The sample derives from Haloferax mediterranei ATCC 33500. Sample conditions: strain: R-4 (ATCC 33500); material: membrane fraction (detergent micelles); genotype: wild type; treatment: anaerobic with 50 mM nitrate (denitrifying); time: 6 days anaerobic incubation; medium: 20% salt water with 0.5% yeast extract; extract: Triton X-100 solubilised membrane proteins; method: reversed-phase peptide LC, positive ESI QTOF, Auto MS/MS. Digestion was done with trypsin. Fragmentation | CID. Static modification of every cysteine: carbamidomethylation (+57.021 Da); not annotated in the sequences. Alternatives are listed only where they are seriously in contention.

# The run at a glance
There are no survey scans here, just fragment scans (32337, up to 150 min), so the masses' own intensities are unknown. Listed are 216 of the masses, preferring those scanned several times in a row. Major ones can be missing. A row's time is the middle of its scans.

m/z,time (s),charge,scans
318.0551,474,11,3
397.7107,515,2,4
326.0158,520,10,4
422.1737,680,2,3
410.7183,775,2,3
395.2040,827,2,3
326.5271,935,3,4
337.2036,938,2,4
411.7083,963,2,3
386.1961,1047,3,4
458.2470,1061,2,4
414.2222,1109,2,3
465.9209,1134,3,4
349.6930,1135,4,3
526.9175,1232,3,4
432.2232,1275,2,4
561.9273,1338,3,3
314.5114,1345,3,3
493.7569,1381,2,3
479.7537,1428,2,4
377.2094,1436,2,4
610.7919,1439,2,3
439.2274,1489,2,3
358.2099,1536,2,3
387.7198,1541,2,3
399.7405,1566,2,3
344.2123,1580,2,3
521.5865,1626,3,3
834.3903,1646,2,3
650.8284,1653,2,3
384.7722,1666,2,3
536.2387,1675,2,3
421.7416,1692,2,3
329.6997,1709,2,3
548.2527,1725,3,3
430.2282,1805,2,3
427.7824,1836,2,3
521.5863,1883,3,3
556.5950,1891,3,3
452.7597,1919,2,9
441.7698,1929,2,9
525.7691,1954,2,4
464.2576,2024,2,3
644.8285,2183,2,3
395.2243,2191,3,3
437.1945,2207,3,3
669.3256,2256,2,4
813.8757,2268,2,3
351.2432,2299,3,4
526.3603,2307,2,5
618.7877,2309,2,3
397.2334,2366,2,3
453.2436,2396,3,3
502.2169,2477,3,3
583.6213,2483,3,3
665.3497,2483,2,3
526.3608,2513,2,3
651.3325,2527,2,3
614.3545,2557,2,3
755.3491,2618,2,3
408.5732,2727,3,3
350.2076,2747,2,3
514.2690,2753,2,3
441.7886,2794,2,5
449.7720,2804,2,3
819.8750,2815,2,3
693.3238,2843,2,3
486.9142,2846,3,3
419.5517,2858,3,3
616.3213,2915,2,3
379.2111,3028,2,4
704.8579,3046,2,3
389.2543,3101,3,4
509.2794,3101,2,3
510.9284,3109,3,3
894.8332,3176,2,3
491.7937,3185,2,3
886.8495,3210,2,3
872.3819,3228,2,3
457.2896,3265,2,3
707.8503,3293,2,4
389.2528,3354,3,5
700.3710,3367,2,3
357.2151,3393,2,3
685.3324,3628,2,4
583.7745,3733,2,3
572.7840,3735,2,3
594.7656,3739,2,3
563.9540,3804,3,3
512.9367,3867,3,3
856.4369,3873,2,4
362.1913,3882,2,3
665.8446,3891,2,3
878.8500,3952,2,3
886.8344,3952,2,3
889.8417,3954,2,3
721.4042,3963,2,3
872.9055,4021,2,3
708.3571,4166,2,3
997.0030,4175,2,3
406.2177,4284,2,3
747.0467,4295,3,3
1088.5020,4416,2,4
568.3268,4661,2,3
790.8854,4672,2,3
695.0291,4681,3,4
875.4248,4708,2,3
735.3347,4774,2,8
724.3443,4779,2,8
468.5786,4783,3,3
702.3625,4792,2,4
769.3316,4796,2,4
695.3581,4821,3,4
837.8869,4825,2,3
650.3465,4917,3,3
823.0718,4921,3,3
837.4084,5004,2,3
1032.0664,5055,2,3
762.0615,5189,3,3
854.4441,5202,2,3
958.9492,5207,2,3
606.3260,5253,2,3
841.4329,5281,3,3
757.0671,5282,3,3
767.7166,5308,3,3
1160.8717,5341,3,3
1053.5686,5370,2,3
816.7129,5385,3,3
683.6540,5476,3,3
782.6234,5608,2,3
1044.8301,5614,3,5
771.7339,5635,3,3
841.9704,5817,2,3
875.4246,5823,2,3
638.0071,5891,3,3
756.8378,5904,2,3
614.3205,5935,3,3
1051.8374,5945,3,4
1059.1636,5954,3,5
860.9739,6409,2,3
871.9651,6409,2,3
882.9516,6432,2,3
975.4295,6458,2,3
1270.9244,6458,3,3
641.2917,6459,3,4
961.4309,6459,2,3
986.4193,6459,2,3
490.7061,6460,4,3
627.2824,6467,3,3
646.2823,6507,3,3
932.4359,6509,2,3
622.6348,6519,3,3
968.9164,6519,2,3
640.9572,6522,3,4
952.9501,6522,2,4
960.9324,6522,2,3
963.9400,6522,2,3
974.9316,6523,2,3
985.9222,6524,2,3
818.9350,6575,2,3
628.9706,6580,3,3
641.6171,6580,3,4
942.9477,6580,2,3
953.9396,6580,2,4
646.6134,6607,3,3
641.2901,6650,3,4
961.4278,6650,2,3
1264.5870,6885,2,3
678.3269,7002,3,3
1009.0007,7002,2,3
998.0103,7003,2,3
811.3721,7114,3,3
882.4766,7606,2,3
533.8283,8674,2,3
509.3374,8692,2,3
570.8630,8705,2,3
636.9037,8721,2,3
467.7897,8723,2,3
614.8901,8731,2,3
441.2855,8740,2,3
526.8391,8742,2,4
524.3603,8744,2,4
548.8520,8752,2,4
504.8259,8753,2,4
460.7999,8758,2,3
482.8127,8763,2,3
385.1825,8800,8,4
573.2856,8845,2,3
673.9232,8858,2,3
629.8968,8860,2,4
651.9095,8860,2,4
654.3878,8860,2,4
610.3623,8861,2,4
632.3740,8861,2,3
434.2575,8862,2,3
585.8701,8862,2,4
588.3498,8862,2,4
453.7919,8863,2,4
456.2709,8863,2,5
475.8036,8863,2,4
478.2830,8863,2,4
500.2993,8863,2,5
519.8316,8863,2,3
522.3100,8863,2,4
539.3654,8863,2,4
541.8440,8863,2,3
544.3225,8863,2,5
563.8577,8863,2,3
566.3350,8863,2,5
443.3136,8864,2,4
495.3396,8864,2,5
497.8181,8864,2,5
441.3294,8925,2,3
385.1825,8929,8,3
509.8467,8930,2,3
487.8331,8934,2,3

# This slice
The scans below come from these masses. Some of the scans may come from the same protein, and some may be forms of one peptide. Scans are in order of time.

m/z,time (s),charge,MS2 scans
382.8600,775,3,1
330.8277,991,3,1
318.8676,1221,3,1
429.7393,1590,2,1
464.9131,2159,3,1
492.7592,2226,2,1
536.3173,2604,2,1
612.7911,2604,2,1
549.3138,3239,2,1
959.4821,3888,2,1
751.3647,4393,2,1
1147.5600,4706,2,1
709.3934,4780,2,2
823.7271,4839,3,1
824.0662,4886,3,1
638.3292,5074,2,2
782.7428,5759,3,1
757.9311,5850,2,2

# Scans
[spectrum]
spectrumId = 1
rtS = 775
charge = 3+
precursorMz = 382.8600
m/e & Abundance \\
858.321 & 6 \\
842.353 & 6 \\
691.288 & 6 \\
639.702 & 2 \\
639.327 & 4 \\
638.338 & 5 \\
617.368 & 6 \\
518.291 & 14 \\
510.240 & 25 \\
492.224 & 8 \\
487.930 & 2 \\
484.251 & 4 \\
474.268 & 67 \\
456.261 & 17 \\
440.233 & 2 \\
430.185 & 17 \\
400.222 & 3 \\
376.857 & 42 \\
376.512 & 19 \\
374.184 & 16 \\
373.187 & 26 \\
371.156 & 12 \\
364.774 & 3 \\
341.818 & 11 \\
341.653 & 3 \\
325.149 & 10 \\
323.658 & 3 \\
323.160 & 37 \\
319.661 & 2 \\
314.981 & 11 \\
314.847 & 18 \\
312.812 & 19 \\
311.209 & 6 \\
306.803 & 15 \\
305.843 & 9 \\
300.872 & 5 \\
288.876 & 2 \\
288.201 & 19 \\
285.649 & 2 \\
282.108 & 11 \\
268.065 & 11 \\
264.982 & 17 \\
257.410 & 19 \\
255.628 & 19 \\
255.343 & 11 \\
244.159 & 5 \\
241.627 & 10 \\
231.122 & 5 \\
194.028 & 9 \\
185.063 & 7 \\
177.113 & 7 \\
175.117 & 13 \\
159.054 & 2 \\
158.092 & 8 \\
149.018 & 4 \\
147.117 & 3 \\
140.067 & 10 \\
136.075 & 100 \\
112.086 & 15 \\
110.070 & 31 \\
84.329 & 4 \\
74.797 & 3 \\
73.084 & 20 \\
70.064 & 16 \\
Fragment ions: 110.070: imm(H), 112.086: imm(R-NH3), 136.075: imm(Y), 158.092: y1-NH3, 175.117: y1, 255.628: b4 2+, 288.201: y2, 373.187: b3, 376.857: precursor-H2O 3+, 400.222: y3-NH3, 430.185: b7 2+, 456.261: y4-H2O, 474.268: y4, 492.224: b4-H2O, 510.240: b4, 842.353: b7-NH3
Match: RTDHYGELR
Est. probability: 0.99

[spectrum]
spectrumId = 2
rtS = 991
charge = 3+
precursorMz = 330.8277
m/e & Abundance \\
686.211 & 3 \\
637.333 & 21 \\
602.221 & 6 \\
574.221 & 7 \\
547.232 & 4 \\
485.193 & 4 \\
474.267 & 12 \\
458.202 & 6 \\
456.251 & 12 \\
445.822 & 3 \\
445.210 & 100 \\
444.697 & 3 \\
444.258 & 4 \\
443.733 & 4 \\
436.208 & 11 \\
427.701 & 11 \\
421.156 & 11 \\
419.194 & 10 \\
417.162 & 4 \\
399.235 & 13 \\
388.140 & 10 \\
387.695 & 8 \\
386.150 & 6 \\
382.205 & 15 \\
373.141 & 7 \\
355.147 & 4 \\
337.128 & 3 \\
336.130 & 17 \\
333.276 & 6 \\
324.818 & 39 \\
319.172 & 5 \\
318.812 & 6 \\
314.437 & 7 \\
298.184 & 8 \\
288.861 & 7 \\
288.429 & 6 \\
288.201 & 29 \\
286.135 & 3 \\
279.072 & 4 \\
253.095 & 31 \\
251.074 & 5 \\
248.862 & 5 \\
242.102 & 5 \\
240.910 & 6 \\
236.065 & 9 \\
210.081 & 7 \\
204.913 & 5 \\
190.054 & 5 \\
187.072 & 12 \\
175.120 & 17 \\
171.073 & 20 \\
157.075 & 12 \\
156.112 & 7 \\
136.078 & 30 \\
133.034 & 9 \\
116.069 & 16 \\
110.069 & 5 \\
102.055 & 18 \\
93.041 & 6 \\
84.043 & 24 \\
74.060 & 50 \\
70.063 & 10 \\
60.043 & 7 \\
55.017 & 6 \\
Compared with scan 1, this peptide measures about 156.10 Da lighter. The peaks in common include scan 1's y1, y2 and y4.
Fragment ions: 74.060: a1, 84.043: imm(E-H2O), 102.055: imm(E), 110.069: imm(H), 136.078: imm(Y), 175.120: y1, 187.072: int GE, 253.095: int DH, 288.201: y2, 319.172: y5 2+, 324.818: precursor-H2O 3+, 336.130: b3-H2O, 387.695: y6 2+, 399.235: y3-H2O, 436.208: y7-H2O 2+, 445.210: y7 2+, 456.251: y4-H2O, 474.267: y4, 574.221: b5, 637.333: y5
Match: TDHYGELR
Est. probability: 0.99

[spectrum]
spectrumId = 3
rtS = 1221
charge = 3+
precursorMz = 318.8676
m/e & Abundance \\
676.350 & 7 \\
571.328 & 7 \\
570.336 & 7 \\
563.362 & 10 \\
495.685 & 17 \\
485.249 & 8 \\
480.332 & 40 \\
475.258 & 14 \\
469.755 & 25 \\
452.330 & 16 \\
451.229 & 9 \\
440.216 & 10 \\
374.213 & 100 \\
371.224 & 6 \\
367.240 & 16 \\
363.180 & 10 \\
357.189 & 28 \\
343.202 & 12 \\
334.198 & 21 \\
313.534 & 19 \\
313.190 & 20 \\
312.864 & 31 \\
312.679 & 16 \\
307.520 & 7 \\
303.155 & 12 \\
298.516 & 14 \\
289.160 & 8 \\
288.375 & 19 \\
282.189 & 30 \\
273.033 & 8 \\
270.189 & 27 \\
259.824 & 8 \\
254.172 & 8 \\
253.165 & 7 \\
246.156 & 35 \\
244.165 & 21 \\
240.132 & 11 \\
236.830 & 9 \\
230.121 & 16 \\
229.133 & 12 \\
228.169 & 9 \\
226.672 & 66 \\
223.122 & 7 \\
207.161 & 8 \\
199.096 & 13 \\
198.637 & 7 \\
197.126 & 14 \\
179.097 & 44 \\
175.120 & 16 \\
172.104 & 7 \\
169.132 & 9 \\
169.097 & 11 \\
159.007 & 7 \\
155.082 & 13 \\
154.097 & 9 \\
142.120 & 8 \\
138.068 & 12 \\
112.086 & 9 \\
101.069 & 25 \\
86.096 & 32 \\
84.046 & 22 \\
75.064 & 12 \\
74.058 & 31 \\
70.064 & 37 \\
Fragment ions: 70.064: imm(P), 74.058: imm(T), 86.096: imm(L/I), 101.069: imm(Q), 112.086: imm(R-NH3), 175.120: y1, 179.097: y3-NH3 2+, 229.133: y2-NH3, 246.156: y2, 253.165: b2-NH3, 270.189: b2, 282.189: b5-H2O 2+, 312.864: precursor-H2O 3+, 313.190: precursor-NH3 3+, 334.198: y6-H2O 2+, 343.202: y6 2+, 357.189: y3-NH3, 367.240: b3, 374.213: y3, 452.330: a4, 475.258: y4, 480.332: b4, 563.362: b5-H2O, 570.336: y5-H2O, 571.328: y5-NH3
Match: LRPLTQAR
Est. probability: 0.99

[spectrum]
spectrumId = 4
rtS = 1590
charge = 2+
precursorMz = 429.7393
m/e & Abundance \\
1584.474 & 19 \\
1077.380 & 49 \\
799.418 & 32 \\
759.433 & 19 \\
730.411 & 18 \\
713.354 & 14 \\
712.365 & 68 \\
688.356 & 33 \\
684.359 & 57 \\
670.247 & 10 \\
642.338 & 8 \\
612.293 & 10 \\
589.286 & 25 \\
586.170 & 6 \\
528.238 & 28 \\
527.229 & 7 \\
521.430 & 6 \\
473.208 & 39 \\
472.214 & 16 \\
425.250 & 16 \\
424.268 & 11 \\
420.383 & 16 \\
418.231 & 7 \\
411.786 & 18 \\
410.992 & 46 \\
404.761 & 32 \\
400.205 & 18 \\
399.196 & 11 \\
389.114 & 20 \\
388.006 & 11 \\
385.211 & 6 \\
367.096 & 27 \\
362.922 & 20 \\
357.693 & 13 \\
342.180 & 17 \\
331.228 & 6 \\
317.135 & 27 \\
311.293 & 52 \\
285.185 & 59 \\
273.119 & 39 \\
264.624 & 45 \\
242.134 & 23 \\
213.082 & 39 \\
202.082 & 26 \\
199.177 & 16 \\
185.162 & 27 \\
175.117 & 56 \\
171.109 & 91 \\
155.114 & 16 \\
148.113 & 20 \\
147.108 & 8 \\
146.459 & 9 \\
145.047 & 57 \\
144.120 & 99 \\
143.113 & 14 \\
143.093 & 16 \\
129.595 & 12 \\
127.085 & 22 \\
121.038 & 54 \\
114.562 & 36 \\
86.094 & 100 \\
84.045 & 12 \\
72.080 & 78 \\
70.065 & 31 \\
Fragment ions: 72.080: imm(V), 84.045: imm(E-H2O), 86.094: imm(L/I), 171.109: b2, 175.117: y1, 385.211: b4, 589.286: y5, 684.359: b7, 688.356: y6
Match: AVVDGEIR
Est. probability: 0.50

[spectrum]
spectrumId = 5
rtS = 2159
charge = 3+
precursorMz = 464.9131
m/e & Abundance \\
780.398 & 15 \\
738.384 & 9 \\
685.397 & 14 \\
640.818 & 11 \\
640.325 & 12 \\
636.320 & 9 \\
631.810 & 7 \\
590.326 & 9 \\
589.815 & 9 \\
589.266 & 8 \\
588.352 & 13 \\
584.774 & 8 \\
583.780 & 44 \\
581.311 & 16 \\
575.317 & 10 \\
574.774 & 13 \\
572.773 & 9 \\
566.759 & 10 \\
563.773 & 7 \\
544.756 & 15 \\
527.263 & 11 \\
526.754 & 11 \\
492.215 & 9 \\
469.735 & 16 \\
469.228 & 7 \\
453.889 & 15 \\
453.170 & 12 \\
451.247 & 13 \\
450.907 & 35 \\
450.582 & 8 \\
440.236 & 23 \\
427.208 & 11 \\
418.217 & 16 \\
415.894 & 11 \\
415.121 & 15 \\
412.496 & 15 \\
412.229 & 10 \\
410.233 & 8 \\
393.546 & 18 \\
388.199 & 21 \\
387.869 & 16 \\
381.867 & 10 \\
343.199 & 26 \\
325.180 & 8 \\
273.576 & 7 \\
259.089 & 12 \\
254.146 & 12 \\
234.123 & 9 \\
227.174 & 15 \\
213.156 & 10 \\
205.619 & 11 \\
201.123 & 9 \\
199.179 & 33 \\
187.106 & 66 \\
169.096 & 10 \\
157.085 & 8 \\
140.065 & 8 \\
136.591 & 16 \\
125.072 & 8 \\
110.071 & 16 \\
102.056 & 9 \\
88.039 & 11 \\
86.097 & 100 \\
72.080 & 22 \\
Fragment ions: 72.080: imm(V), 86.097: imm(L/I), 88.039: imm(D), 110.071: imm(H), 199.179: a2, 227.174: b2, 343.199: y7 2+, 526.754: y10 2+, 574.774: y11-H2O 2+, 583.780: y11 2+, 588.352: y6, 631.810: y12-NH3 2+, 640.325: y12 2+, 685.397: y7
Match: LLNDDHPGVAVSR
Est. probability: 0.90

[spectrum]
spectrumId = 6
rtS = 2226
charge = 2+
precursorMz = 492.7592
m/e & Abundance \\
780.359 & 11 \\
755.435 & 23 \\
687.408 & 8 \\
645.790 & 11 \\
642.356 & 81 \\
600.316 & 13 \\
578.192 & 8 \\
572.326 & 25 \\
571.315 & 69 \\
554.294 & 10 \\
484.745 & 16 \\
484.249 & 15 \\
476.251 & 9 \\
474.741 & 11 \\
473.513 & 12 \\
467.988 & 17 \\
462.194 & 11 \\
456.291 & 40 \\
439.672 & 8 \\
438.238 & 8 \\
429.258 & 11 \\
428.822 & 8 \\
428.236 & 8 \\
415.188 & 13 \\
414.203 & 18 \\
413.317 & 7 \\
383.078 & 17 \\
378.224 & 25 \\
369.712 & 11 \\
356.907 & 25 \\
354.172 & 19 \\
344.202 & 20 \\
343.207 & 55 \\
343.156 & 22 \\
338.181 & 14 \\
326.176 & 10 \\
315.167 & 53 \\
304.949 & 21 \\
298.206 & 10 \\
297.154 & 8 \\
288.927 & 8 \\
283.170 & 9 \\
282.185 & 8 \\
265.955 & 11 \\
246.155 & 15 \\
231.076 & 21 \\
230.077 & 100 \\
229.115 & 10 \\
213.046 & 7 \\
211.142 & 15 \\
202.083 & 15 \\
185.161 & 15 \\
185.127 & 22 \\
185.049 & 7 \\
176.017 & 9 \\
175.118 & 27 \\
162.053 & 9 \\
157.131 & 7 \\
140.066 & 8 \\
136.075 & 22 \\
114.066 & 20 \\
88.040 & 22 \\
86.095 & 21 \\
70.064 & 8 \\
Fragment ions: 70.064: imm(P), 86.095: imm(L/I), 88.040: a1, 175.118: y1, 185.127: int IA, 202.083: a2, 211.142: int IP, 229.115: int DI, 230.077: b2, 246.155: y2, 315.167: a3, 326.176: y3-NH3, 343.156: b3, 343.207: y3, 369.712: y7-NH3 2+, 378.224: y7 2+, 414.203: b4, 456.291: y4, 484.249: precursor-NH3 2+, 554.294: y5-NH3, 571.315: y5, 642.356: y6, 755.435: y7
Match: DNIADIPAR
Est. probability: 0.99

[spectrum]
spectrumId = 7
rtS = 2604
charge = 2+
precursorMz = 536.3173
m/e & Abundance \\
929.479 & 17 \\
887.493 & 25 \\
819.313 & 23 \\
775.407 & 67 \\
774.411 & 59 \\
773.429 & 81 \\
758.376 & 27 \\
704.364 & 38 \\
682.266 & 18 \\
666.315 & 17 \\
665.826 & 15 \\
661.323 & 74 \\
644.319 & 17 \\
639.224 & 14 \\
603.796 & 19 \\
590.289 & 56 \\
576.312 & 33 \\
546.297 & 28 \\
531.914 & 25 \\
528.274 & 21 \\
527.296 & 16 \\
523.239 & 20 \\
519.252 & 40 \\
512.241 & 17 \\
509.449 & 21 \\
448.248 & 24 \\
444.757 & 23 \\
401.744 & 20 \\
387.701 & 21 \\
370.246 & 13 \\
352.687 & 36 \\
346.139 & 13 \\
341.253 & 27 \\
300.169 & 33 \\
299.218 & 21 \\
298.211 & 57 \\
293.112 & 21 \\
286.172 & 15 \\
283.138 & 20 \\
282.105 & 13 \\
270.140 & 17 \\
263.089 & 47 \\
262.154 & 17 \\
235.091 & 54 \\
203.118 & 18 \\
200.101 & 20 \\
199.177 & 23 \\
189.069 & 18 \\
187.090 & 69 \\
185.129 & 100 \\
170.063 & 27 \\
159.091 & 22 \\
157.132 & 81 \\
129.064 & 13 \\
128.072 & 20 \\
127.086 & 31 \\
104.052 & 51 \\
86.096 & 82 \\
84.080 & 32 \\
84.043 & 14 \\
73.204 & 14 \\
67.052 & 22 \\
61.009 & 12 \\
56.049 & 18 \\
Fragment ions: 84.043: imm(E-H2O), 86.096: imm(L/I), 157.132: a2, 185.129: b2, 200.101: int AAG, 298.211: b3, 519.252: y5, 590.289: y6, 661.323: y7, 774.411: y8, 887.493: y9
Match: AIILAAGEGTR
Est. probability: 0.90

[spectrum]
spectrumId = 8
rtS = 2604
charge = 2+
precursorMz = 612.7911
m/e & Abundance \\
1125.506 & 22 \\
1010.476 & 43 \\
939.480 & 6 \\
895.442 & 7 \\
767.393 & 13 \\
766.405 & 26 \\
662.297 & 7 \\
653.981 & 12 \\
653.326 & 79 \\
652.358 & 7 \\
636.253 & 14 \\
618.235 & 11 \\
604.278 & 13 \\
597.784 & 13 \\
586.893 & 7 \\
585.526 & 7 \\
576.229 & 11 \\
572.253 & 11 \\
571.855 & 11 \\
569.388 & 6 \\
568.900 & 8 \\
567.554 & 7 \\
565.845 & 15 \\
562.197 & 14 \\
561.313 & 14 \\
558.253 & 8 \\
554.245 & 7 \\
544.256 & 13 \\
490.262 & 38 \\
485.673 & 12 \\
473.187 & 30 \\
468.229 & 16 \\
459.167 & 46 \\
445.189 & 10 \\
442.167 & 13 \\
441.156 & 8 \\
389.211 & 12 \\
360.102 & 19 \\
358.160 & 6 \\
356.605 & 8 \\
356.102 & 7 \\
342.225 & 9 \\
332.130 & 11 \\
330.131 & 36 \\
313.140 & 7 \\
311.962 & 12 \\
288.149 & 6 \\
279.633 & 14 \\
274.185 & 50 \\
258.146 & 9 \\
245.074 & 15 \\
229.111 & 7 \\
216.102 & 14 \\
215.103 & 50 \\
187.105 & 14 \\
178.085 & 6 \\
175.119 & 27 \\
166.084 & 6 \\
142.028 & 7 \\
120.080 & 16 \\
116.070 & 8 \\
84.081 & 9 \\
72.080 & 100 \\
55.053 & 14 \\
Fragment ions: 72.080: imm(V), 175.119: y1, 187.105: a2, 215.103: b2, 245.074: int DE, 274.185: y2, 330.131: b3, 358.160: int DEL, 360.102: int DDE, 389.211: y3, 441.156: b4-H2O, 459.167: b4, 473.187: int DDEL, 490.262: y4, 544.256: a5, 554.245: b5-H2O, 572.253: b5, 604.278: precursor-NH3 2+, 653.326: y5, 766.405: y6, 895.442: y7, 1010.476: y8, 1125.506: y9
Match: VDDELYTDVR
Est. probability: 0.99

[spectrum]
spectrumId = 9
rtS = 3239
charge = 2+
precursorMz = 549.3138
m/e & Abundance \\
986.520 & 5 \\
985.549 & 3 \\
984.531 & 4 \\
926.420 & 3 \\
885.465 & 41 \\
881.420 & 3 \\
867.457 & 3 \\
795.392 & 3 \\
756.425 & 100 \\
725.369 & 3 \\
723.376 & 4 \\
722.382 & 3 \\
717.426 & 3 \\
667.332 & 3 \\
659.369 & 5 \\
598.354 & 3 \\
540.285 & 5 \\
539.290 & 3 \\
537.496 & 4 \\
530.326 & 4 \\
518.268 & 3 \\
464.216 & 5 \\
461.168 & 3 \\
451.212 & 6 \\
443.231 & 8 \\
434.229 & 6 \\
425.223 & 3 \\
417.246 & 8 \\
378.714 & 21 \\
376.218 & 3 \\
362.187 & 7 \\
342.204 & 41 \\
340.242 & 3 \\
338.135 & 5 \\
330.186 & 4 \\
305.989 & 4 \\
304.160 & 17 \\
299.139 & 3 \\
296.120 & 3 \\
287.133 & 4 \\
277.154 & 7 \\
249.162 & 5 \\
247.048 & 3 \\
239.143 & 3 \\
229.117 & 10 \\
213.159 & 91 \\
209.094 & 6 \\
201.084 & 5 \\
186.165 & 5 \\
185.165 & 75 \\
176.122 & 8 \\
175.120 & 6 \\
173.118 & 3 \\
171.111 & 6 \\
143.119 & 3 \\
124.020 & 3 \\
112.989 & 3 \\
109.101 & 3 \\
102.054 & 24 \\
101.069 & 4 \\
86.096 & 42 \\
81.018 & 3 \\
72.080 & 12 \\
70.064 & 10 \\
Fragment ions: 70.064: imm(P), 72.080: imm(V), 86.096: imm(L/I), 102.054: imm(E), 175.120: y1, 185.165: a2, 213.159: b2, 229.117: int VE, 287.133: y2-NH3, 304.160: y2, 330.186: y5 2+, 342.204: b3, 378.714: y6 2+, 417.246: y3, 434.229: y7-H2O 2+, 443.231: y7 2+, 530.326: y4, 659.369: y5, 756.425: y6, 867.457: y7-H2O, 885.465: y7, 984.531: y8
Match: IVEPELIER
Est. probability: 0.99

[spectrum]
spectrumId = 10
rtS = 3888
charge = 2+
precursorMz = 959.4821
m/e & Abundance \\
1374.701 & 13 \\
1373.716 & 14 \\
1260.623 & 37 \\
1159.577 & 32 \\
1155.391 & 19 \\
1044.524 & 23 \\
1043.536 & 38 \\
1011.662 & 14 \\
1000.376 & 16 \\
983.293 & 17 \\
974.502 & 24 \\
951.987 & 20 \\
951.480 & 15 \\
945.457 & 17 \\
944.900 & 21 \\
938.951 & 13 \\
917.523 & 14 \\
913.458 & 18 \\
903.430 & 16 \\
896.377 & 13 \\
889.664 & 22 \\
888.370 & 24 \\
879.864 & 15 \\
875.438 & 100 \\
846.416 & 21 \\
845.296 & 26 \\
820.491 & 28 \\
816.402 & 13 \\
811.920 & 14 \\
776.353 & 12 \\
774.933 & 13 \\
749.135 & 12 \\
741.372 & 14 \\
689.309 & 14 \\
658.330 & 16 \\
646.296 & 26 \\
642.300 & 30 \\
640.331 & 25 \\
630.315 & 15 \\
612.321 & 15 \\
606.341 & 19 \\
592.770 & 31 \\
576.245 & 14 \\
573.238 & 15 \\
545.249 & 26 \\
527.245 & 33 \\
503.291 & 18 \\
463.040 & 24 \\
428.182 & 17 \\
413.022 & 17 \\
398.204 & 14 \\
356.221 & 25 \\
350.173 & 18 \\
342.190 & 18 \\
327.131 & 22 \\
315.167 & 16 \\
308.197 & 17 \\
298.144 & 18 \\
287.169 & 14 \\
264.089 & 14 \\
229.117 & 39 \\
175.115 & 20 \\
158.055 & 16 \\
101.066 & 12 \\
Fragment ions: 229.117: b2, 298.144: b3-H2O, 527.245: b6-H2O, 545.249: b6, 606.341: y5, 640.331: b7-H2O, 658.330: b7, 741.372: b8-H2O, 816.402: b9, 875.438: y8, 974.502: y9, 1043.536: b11, 1159.577: y11, 1260.623: y12, 1373.716: y13
Match: VESGATLTGQVPGDANVFR
Est. probability: 0.90

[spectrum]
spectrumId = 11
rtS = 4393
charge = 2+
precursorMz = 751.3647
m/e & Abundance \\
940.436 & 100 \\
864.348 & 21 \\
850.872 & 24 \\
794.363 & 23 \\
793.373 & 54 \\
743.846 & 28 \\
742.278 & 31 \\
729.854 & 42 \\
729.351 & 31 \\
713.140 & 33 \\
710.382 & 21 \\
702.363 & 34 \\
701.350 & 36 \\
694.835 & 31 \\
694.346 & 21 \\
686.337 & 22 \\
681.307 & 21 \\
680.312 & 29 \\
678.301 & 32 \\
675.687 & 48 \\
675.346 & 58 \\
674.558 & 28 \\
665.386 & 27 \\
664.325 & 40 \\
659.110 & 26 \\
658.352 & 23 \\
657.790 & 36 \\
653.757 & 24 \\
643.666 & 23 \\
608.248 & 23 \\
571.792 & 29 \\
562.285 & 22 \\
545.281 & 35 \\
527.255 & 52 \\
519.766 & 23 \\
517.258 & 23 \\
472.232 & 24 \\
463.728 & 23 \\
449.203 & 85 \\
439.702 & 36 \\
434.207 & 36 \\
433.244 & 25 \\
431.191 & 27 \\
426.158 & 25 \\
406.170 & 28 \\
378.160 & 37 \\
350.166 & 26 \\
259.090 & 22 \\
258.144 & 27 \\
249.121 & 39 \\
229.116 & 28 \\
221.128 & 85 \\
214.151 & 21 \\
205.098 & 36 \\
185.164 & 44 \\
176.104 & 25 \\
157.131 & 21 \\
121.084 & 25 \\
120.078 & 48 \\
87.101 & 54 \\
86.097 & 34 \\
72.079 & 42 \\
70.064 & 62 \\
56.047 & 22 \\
Fragment ions: 72.079: imm(V), 86.097: imm(L/I), 120.078: imm(F), 221.128: a2, 249.121: b2, 350.166: a3, 378.160: b3, 431.191: b4-H2O, 449.203: b4, 527.255: y9 2+, 562.285: b5, 664.325: y6, 793.373: y7, 940.436: y8
Match: TFEALFEDSSTVR
Est. probability: 0.99

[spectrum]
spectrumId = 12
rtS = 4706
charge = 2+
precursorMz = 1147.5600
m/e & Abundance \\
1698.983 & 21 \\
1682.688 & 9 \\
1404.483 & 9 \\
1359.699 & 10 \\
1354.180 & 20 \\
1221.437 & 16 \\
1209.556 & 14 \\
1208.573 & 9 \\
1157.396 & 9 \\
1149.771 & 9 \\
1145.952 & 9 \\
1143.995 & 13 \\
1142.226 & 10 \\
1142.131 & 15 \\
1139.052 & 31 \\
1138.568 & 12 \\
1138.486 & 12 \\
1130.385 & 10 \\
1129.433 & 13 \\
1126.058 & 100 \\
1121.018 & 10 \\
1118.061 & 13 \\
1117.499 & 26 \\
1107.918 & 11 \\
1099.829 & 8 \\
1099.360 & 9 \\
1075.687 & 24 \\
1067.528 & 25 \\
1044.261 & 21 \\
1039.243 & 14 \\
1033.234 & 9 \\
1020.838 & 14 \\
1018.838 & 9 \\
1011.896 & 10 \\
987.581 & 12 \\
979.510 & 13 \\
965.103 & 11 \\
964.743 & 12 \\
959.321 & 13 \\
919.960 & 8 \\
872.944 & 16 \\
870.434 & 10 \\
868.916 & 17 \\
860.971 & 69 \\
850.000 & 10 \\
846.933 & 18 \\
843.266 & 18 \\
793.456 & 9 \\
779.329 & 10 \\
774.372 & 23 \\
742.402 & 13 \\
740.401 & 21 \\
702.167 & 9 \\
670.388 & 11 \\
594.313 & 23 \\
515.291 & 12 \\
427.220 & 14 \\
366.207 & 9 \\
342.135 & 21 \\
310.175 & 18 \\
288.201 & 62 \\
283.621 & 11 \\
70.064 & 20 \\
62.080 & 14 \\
Fragment ions: nothing assigned
Match: no peptide assigned

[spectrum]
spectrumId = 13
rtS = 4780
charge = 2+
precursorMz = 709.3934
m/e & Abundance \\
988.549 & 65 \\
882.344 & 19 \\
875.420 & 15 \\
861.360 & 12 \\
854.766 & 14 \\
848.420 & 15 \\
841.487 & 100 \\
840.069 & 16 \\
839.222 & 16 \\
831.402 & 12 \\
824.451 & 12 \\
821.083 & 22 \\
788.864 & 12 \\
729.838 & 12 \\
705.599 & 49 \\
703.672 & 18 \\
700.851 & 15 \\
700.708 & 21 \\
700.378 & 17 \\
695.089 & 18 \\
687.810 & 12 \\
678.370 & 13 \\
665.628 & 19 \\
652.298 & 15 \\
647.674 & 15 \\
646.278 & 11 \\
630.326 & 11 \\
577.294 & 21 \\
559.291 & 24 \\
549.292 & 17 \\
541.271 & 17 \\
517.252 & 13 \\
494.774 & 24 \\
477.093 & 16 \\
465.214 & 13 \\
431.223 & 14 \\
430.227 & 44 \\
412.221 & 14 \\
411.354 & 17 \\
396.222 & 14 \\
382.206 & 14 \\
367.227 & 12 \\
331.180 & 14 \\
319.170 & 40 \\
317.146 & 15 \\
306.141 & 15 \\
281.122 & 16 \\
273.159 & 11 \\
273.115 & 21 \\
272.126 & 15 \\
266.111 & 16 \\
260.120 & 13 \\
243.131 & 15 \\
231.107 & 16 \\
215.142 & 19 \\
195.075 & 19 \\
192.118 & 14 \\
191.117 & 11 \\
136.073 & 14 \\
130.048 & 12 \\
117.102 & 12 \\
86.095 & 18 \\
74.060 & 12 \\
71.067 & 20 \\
Fragment ions: 74.060: a1, 86.095: imm(L/I), 260.120: b3, 317.146: b4, 319.170: y3, 412.221: b5-H2O, 430.227: b5, 494.774: y9 2+, 559.291: b6-H2O, 577.294: b6, 700.378: precursor-H2O 2+, 824.451: y8-NH3, 841.487: y8, 988.549: y9
Match: TGTGIFPQAILGSR
Est. probability: 0.90

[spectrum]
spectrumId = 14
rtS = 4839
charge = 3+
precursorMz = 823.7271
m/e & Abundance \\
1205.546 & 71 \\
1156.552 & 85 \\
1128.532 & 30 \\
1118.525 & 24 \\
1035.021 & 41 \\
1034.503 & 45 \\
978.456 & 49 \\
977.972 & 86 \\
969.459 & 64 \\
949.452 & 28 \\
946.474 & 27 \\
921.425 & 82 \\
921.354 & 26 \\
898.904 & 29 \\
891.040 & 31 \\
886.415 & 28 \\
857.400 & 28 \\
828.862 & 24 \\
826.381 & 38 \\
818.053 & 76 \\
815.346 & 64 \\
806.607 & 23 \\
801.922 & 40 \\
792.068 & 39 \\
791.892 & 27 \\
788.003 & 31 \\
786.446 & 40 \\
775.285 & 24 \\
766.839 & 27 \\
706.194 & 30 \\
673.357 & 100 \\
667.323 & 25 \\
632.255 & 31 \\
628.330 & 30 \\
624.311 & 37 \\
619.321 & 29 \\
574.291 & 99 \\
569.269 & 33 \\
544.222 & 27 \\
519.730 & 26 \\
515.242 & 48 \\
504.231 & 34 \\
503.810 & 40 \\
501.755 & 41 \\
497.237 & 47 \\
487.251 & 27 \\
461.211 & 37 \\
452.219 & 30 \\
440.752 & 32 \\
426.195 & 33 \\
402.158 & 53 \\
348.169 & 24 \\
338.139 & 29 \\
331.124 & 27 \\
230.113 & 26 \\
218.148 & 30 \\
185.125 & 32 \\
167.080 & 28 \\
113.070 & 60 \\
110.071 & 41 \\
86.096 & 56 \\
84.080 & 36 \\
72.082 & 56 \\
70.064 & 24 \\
Fragment ions: 72.082: imm(V), 86.096: imm(L/I), 110.071: imm(H), 331.124: b4, 402.158: b5, 461.211: y4, 487.251: a6, 497.237: b6-H2O, 515.242: b6, 574.291: y5, 628.330: b7, 667.323: b14-H2O 2+, 673.357: y6, 786.446: y7, 818.053: precursor-NH3 3+, 898.904: b18 2+, 921.425: y17 2+, 946.474: y8, 969.459: y18-NH3 2+, 977.972: y18 2+, 1034.503: y19 2+, 1118.525: y10, 1205.546: y11
Match: GTGDALLEAEHAVSGDCIVINGDR
Est. probability: 0.90

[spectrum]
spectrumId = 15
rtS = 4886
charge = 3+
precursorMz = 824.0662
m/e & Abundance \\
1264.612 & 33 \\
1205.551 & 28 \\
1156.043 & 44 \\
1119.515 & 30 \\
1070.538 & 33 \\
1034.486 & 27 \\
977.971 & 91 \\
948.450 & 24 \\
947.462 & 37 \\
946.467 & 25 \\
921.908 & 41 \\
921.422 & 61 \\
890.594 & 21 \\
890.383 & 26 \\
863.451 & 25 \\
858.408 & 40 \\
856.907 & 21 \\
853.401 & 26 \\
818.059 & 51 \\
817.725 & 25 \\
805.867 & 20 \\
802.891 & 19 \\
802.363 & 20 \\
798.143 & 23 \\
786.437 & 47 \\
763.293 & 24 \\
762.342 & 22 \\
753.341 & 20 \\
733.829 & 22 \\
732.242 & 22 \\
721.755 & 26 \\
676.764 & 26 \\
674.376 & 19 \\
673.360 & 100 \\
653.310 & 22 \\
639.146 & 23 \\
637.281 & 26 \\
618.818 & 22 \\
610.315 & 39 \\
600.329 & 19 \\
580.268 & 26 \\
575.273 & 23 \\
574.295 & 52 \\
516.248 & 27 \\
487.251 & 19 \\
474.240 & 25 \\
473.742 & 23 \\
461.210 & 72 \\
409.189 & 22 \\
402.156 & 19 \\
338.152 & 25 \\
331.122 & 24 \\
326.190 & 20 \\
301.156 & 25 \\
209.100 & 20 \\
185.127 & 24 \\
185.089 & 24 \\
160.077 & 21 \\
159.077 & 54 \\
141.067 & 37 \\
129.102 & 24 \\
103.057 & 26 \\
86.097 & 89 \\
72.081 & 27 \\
Fragment ions: 72.081: imm(V), 86.097: imm(L/I), 141.067: b2-H2O, 159.077: b2, 185.127: int AL, 331.122: b4, 402.156: b5, 461.210: y4, 473.742: y8 2+, 474.240: y8 2+ isotope, 574.295: y5, 610.315: b7-H2O, 673.360: y6, 753.341: b16-H2O 2+, 762.342: b16 2+, 786.437: y7, 817.725: precursor-H2O 3+, 818.059: precursor-NH3 3+, 856.907: y16 2+, 921.422: y17 2+, 946.467: y8, 947.462: y8 isotope, 948.450: b19 2+, 977.971: y18 2+, 1156.043: y22 2+, 1205.551: y11, 1264.612: b13
Match: GTGDALLEAEHAVSGDCIVINGDR via the M+1 peak
Est. probability: 0.99

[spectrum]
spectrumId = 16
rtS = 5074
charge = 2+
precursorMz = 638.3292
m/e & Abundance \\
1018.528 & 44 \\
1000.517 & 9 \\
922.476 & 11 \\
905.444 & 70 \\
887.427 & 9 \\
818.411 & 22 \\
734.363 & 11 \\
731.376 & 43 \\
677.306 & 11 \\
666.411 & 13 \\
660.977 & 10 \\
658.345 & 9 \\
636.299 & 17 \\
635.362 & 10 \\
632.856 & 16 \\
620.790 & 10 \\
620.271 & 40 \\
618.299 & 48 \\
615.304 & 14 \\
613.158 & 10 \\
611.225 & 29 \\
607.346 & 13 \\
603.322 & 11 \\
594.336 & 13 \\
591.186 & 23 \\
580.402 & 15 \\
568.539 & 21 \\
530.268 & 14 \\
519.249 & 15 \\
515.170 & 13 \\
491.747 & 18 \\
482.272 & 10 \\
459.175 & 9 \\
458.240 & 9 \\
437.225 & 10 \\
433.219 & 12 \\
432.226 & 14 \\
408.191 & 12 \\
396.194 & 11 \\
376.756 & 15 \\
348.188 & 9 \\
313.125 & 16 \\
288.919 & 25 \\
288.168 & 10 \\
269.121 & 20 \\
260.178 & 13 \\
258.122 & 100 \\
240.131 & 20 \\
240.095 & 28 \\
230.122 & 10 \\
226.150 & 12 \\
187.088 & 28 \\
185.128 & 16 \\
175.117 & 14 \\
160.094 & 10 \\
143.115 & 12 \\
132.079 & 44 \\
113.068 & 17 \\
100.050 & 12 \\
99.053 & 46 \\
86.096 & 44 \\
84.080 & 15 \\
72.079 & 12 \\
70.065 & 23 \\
Fragment ions: 86.096: imm(L/I), 175.117: y1, 258.122: b2, 432.226: y3, 458.240: b4, 618.299: y4, 658.345: b6, 731.376: y5, 818.411: y6, 887.427: y7-H2O, 905.444: y7, 1000.517: y8-H2O, 1018.528: y8
Match: AWLSSLWEQR
Est. probability: 0.99

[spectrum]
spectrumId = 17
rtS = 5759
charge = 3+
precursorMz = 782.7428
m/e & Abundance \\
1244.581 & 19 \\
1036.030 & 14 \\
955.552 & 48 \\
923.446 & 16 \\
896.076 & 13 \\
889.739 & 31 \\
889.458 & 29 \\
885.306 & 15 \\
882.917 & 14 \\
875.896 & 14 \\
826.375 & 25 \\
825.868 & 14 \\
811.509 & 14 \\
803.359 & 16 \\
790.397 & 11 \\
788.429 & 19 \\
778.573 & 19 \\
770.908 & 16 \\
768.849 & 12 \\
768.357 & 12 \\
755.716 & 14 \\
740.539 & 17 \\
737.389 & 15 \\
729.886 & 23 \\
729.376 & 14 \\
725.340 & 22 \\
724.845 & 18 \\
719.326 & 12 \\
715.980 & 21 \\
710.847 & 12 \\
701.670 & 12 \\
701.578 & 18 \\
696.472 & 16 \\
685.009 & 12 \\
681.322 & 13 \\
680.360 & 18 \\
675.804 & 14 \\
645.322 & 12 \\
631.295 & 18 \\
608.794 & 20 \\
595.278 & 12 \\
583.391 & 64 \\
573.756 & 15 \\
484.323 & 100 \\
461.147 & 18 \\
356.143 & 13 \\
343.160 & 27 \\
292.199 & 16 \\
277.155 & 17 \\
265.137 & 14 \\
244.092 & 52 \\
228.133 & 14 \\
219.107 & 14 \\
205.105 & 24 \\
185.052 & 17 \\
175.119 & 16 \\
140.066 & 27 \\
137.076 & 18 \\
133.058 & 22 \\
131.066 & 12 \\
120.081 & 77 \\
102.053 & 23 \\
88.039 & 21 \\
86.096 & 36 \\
Fragment ions: 86.096: imm(L/I), 88.039: imm(D), 102.053: imm(E), 120.081: imm(F), 175.119: y1, 277.155: b2, 292.199: y5 2+, 356.143: int PEE, 484.323: y4, 583.391: y5, 696.472: y6, 724.845: b13 2+, 729.376: y13 2+, 768.357: b14 2+, 790.397: b7, 811.509: y7, 825.868: b15 2+, 826.375: b15 2+ isotope, 889.458: b8, 955.552: y9, 1244.581: b11
Match: LYGVGHYVPEEFGSDLVPLVR
Est. probability: 0.99

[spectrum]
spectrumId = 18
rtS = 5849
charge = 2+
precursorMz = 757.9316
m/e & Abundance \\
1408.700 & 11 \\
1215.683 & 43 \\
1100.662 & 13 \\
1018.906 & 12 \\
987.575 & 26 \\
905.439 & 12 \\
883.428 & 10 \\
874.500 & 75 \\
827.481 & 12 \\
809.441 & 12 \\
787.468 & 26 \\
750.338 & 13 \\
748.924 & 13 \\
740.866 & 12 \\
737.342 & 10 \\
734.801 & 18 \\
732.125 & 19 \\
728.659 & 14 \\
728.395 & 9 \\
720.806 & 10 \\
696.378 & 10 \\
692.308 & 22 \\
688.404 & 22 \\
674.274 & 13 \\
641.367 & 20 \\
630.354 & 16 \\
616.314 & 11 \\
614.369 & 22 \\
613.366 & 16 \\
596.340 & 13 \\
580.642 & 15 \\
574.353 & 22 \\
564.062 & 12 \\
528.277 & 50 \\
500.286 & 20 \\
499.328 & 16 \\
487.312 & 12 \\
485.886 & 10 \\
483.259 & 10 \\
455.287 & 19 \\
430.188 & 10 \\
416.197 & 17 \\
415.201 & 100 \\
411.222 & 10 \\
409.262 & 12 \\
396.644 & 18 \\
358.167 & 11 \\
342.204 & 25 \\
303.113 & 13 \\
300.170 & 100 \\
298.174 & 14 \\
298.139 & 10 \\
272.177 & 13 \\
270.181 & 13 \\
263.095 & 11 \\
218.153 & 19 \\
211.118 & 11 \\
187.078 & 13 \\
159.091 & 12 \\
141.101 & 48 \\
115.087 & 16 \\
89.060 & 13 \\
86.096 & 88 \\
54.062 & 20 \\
Fragment ions: 86.096: imm(L/I), 159.091: imm(W), 218.153: y2, 270.181: int GVL, 272.177: a2, 300.170: b2, 342.204: int DLL, 415.201: b3, 500.286: a4, 528.277: b4, 574.353: y6, 641.367: b5, 688.404: y7, 728.395: b6, 748.924: precursor-H2O 2+, 787.468: y8, 809.441: b7-H2O, 827.481: b7, 874.500: y9, 987.575: y10, 1100.662: y11, 1215.683: y12
Match: LWDLLSVNSGVLAK
Est. probability: 0.99

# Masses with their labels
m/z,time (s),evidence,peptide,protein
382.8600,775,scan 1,RTDHYGELR,Bifunctional protein GlmU (M0IVG1)
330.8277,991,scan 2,TDHYGELR,Bifunctional protein GlmU (M0IVG1)
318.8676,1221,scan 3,LRPLTQAR,Bifunctional protein GlmU (M0IVG1)
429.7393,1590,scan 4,AVVDGEIR (uncertain),"Uncharacterized protein (I3RA12), if the peptide is right"
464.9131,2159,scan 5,LLNDDHPGVAVSR,Uncharacterized protein (I3RA12)
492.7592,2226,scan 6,DNIADIPAR,mhpC
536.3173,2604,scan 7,AIILAAGEGTR,Bifunctional protein GlmU (M0IVG1)
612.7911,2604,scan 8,VDDELYTDVR,Bifunctional protein GlmU (M0IVG1)
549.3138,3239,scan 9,IVEPELIER,Bifunctional protein GlmU (M0IVG1)
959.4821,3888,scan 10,VESGATLTGQVPGDANVFR,Bifunctional protein GlmU (M0IVG1)
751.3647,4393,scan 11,TFEALFEDSSTVR,mhpC
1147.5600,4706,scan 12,unlabelled,-
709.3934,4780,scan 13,TGTGIFPQAILGSR,mhpC
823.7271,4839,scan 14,GTGDALLEAEHAVSGDCIVINGDR,Bifunctional protein GlmU (M0IVG1)
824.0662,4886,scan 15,GTGDALLEAEHAVSGDCIVINGDR via the M+1 peak,Bifunctional protein GlmU (M0IVG1)
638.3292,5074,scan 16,AWLSSLWEQR,mhpC
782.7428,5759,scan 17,LYGVGHYVPEEFGSDLVPLVR,mhpC
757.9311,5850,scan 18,LWDLLSVNSGVLAK,Bifunctional protein GlmU (M0IVG1)

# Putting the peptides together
- Scans 1, 2, 3, 7, 8, 9, 10, 14, 15 and 18: 9 peptides of Bifunctional protein GlmU (C439_12519, M0IVG1). These scans cover residues 3-21, 84-116, 184-192, 221-234, 330-339 and 368-386 of its 387 residues.
- Scans 6, 11, 13, 16 and 17: 5 peptides of Alpha/beta fold hydrolase (mhpC, I3R766). These scans cover residues 219-251 and 268-301 of its 307 residues.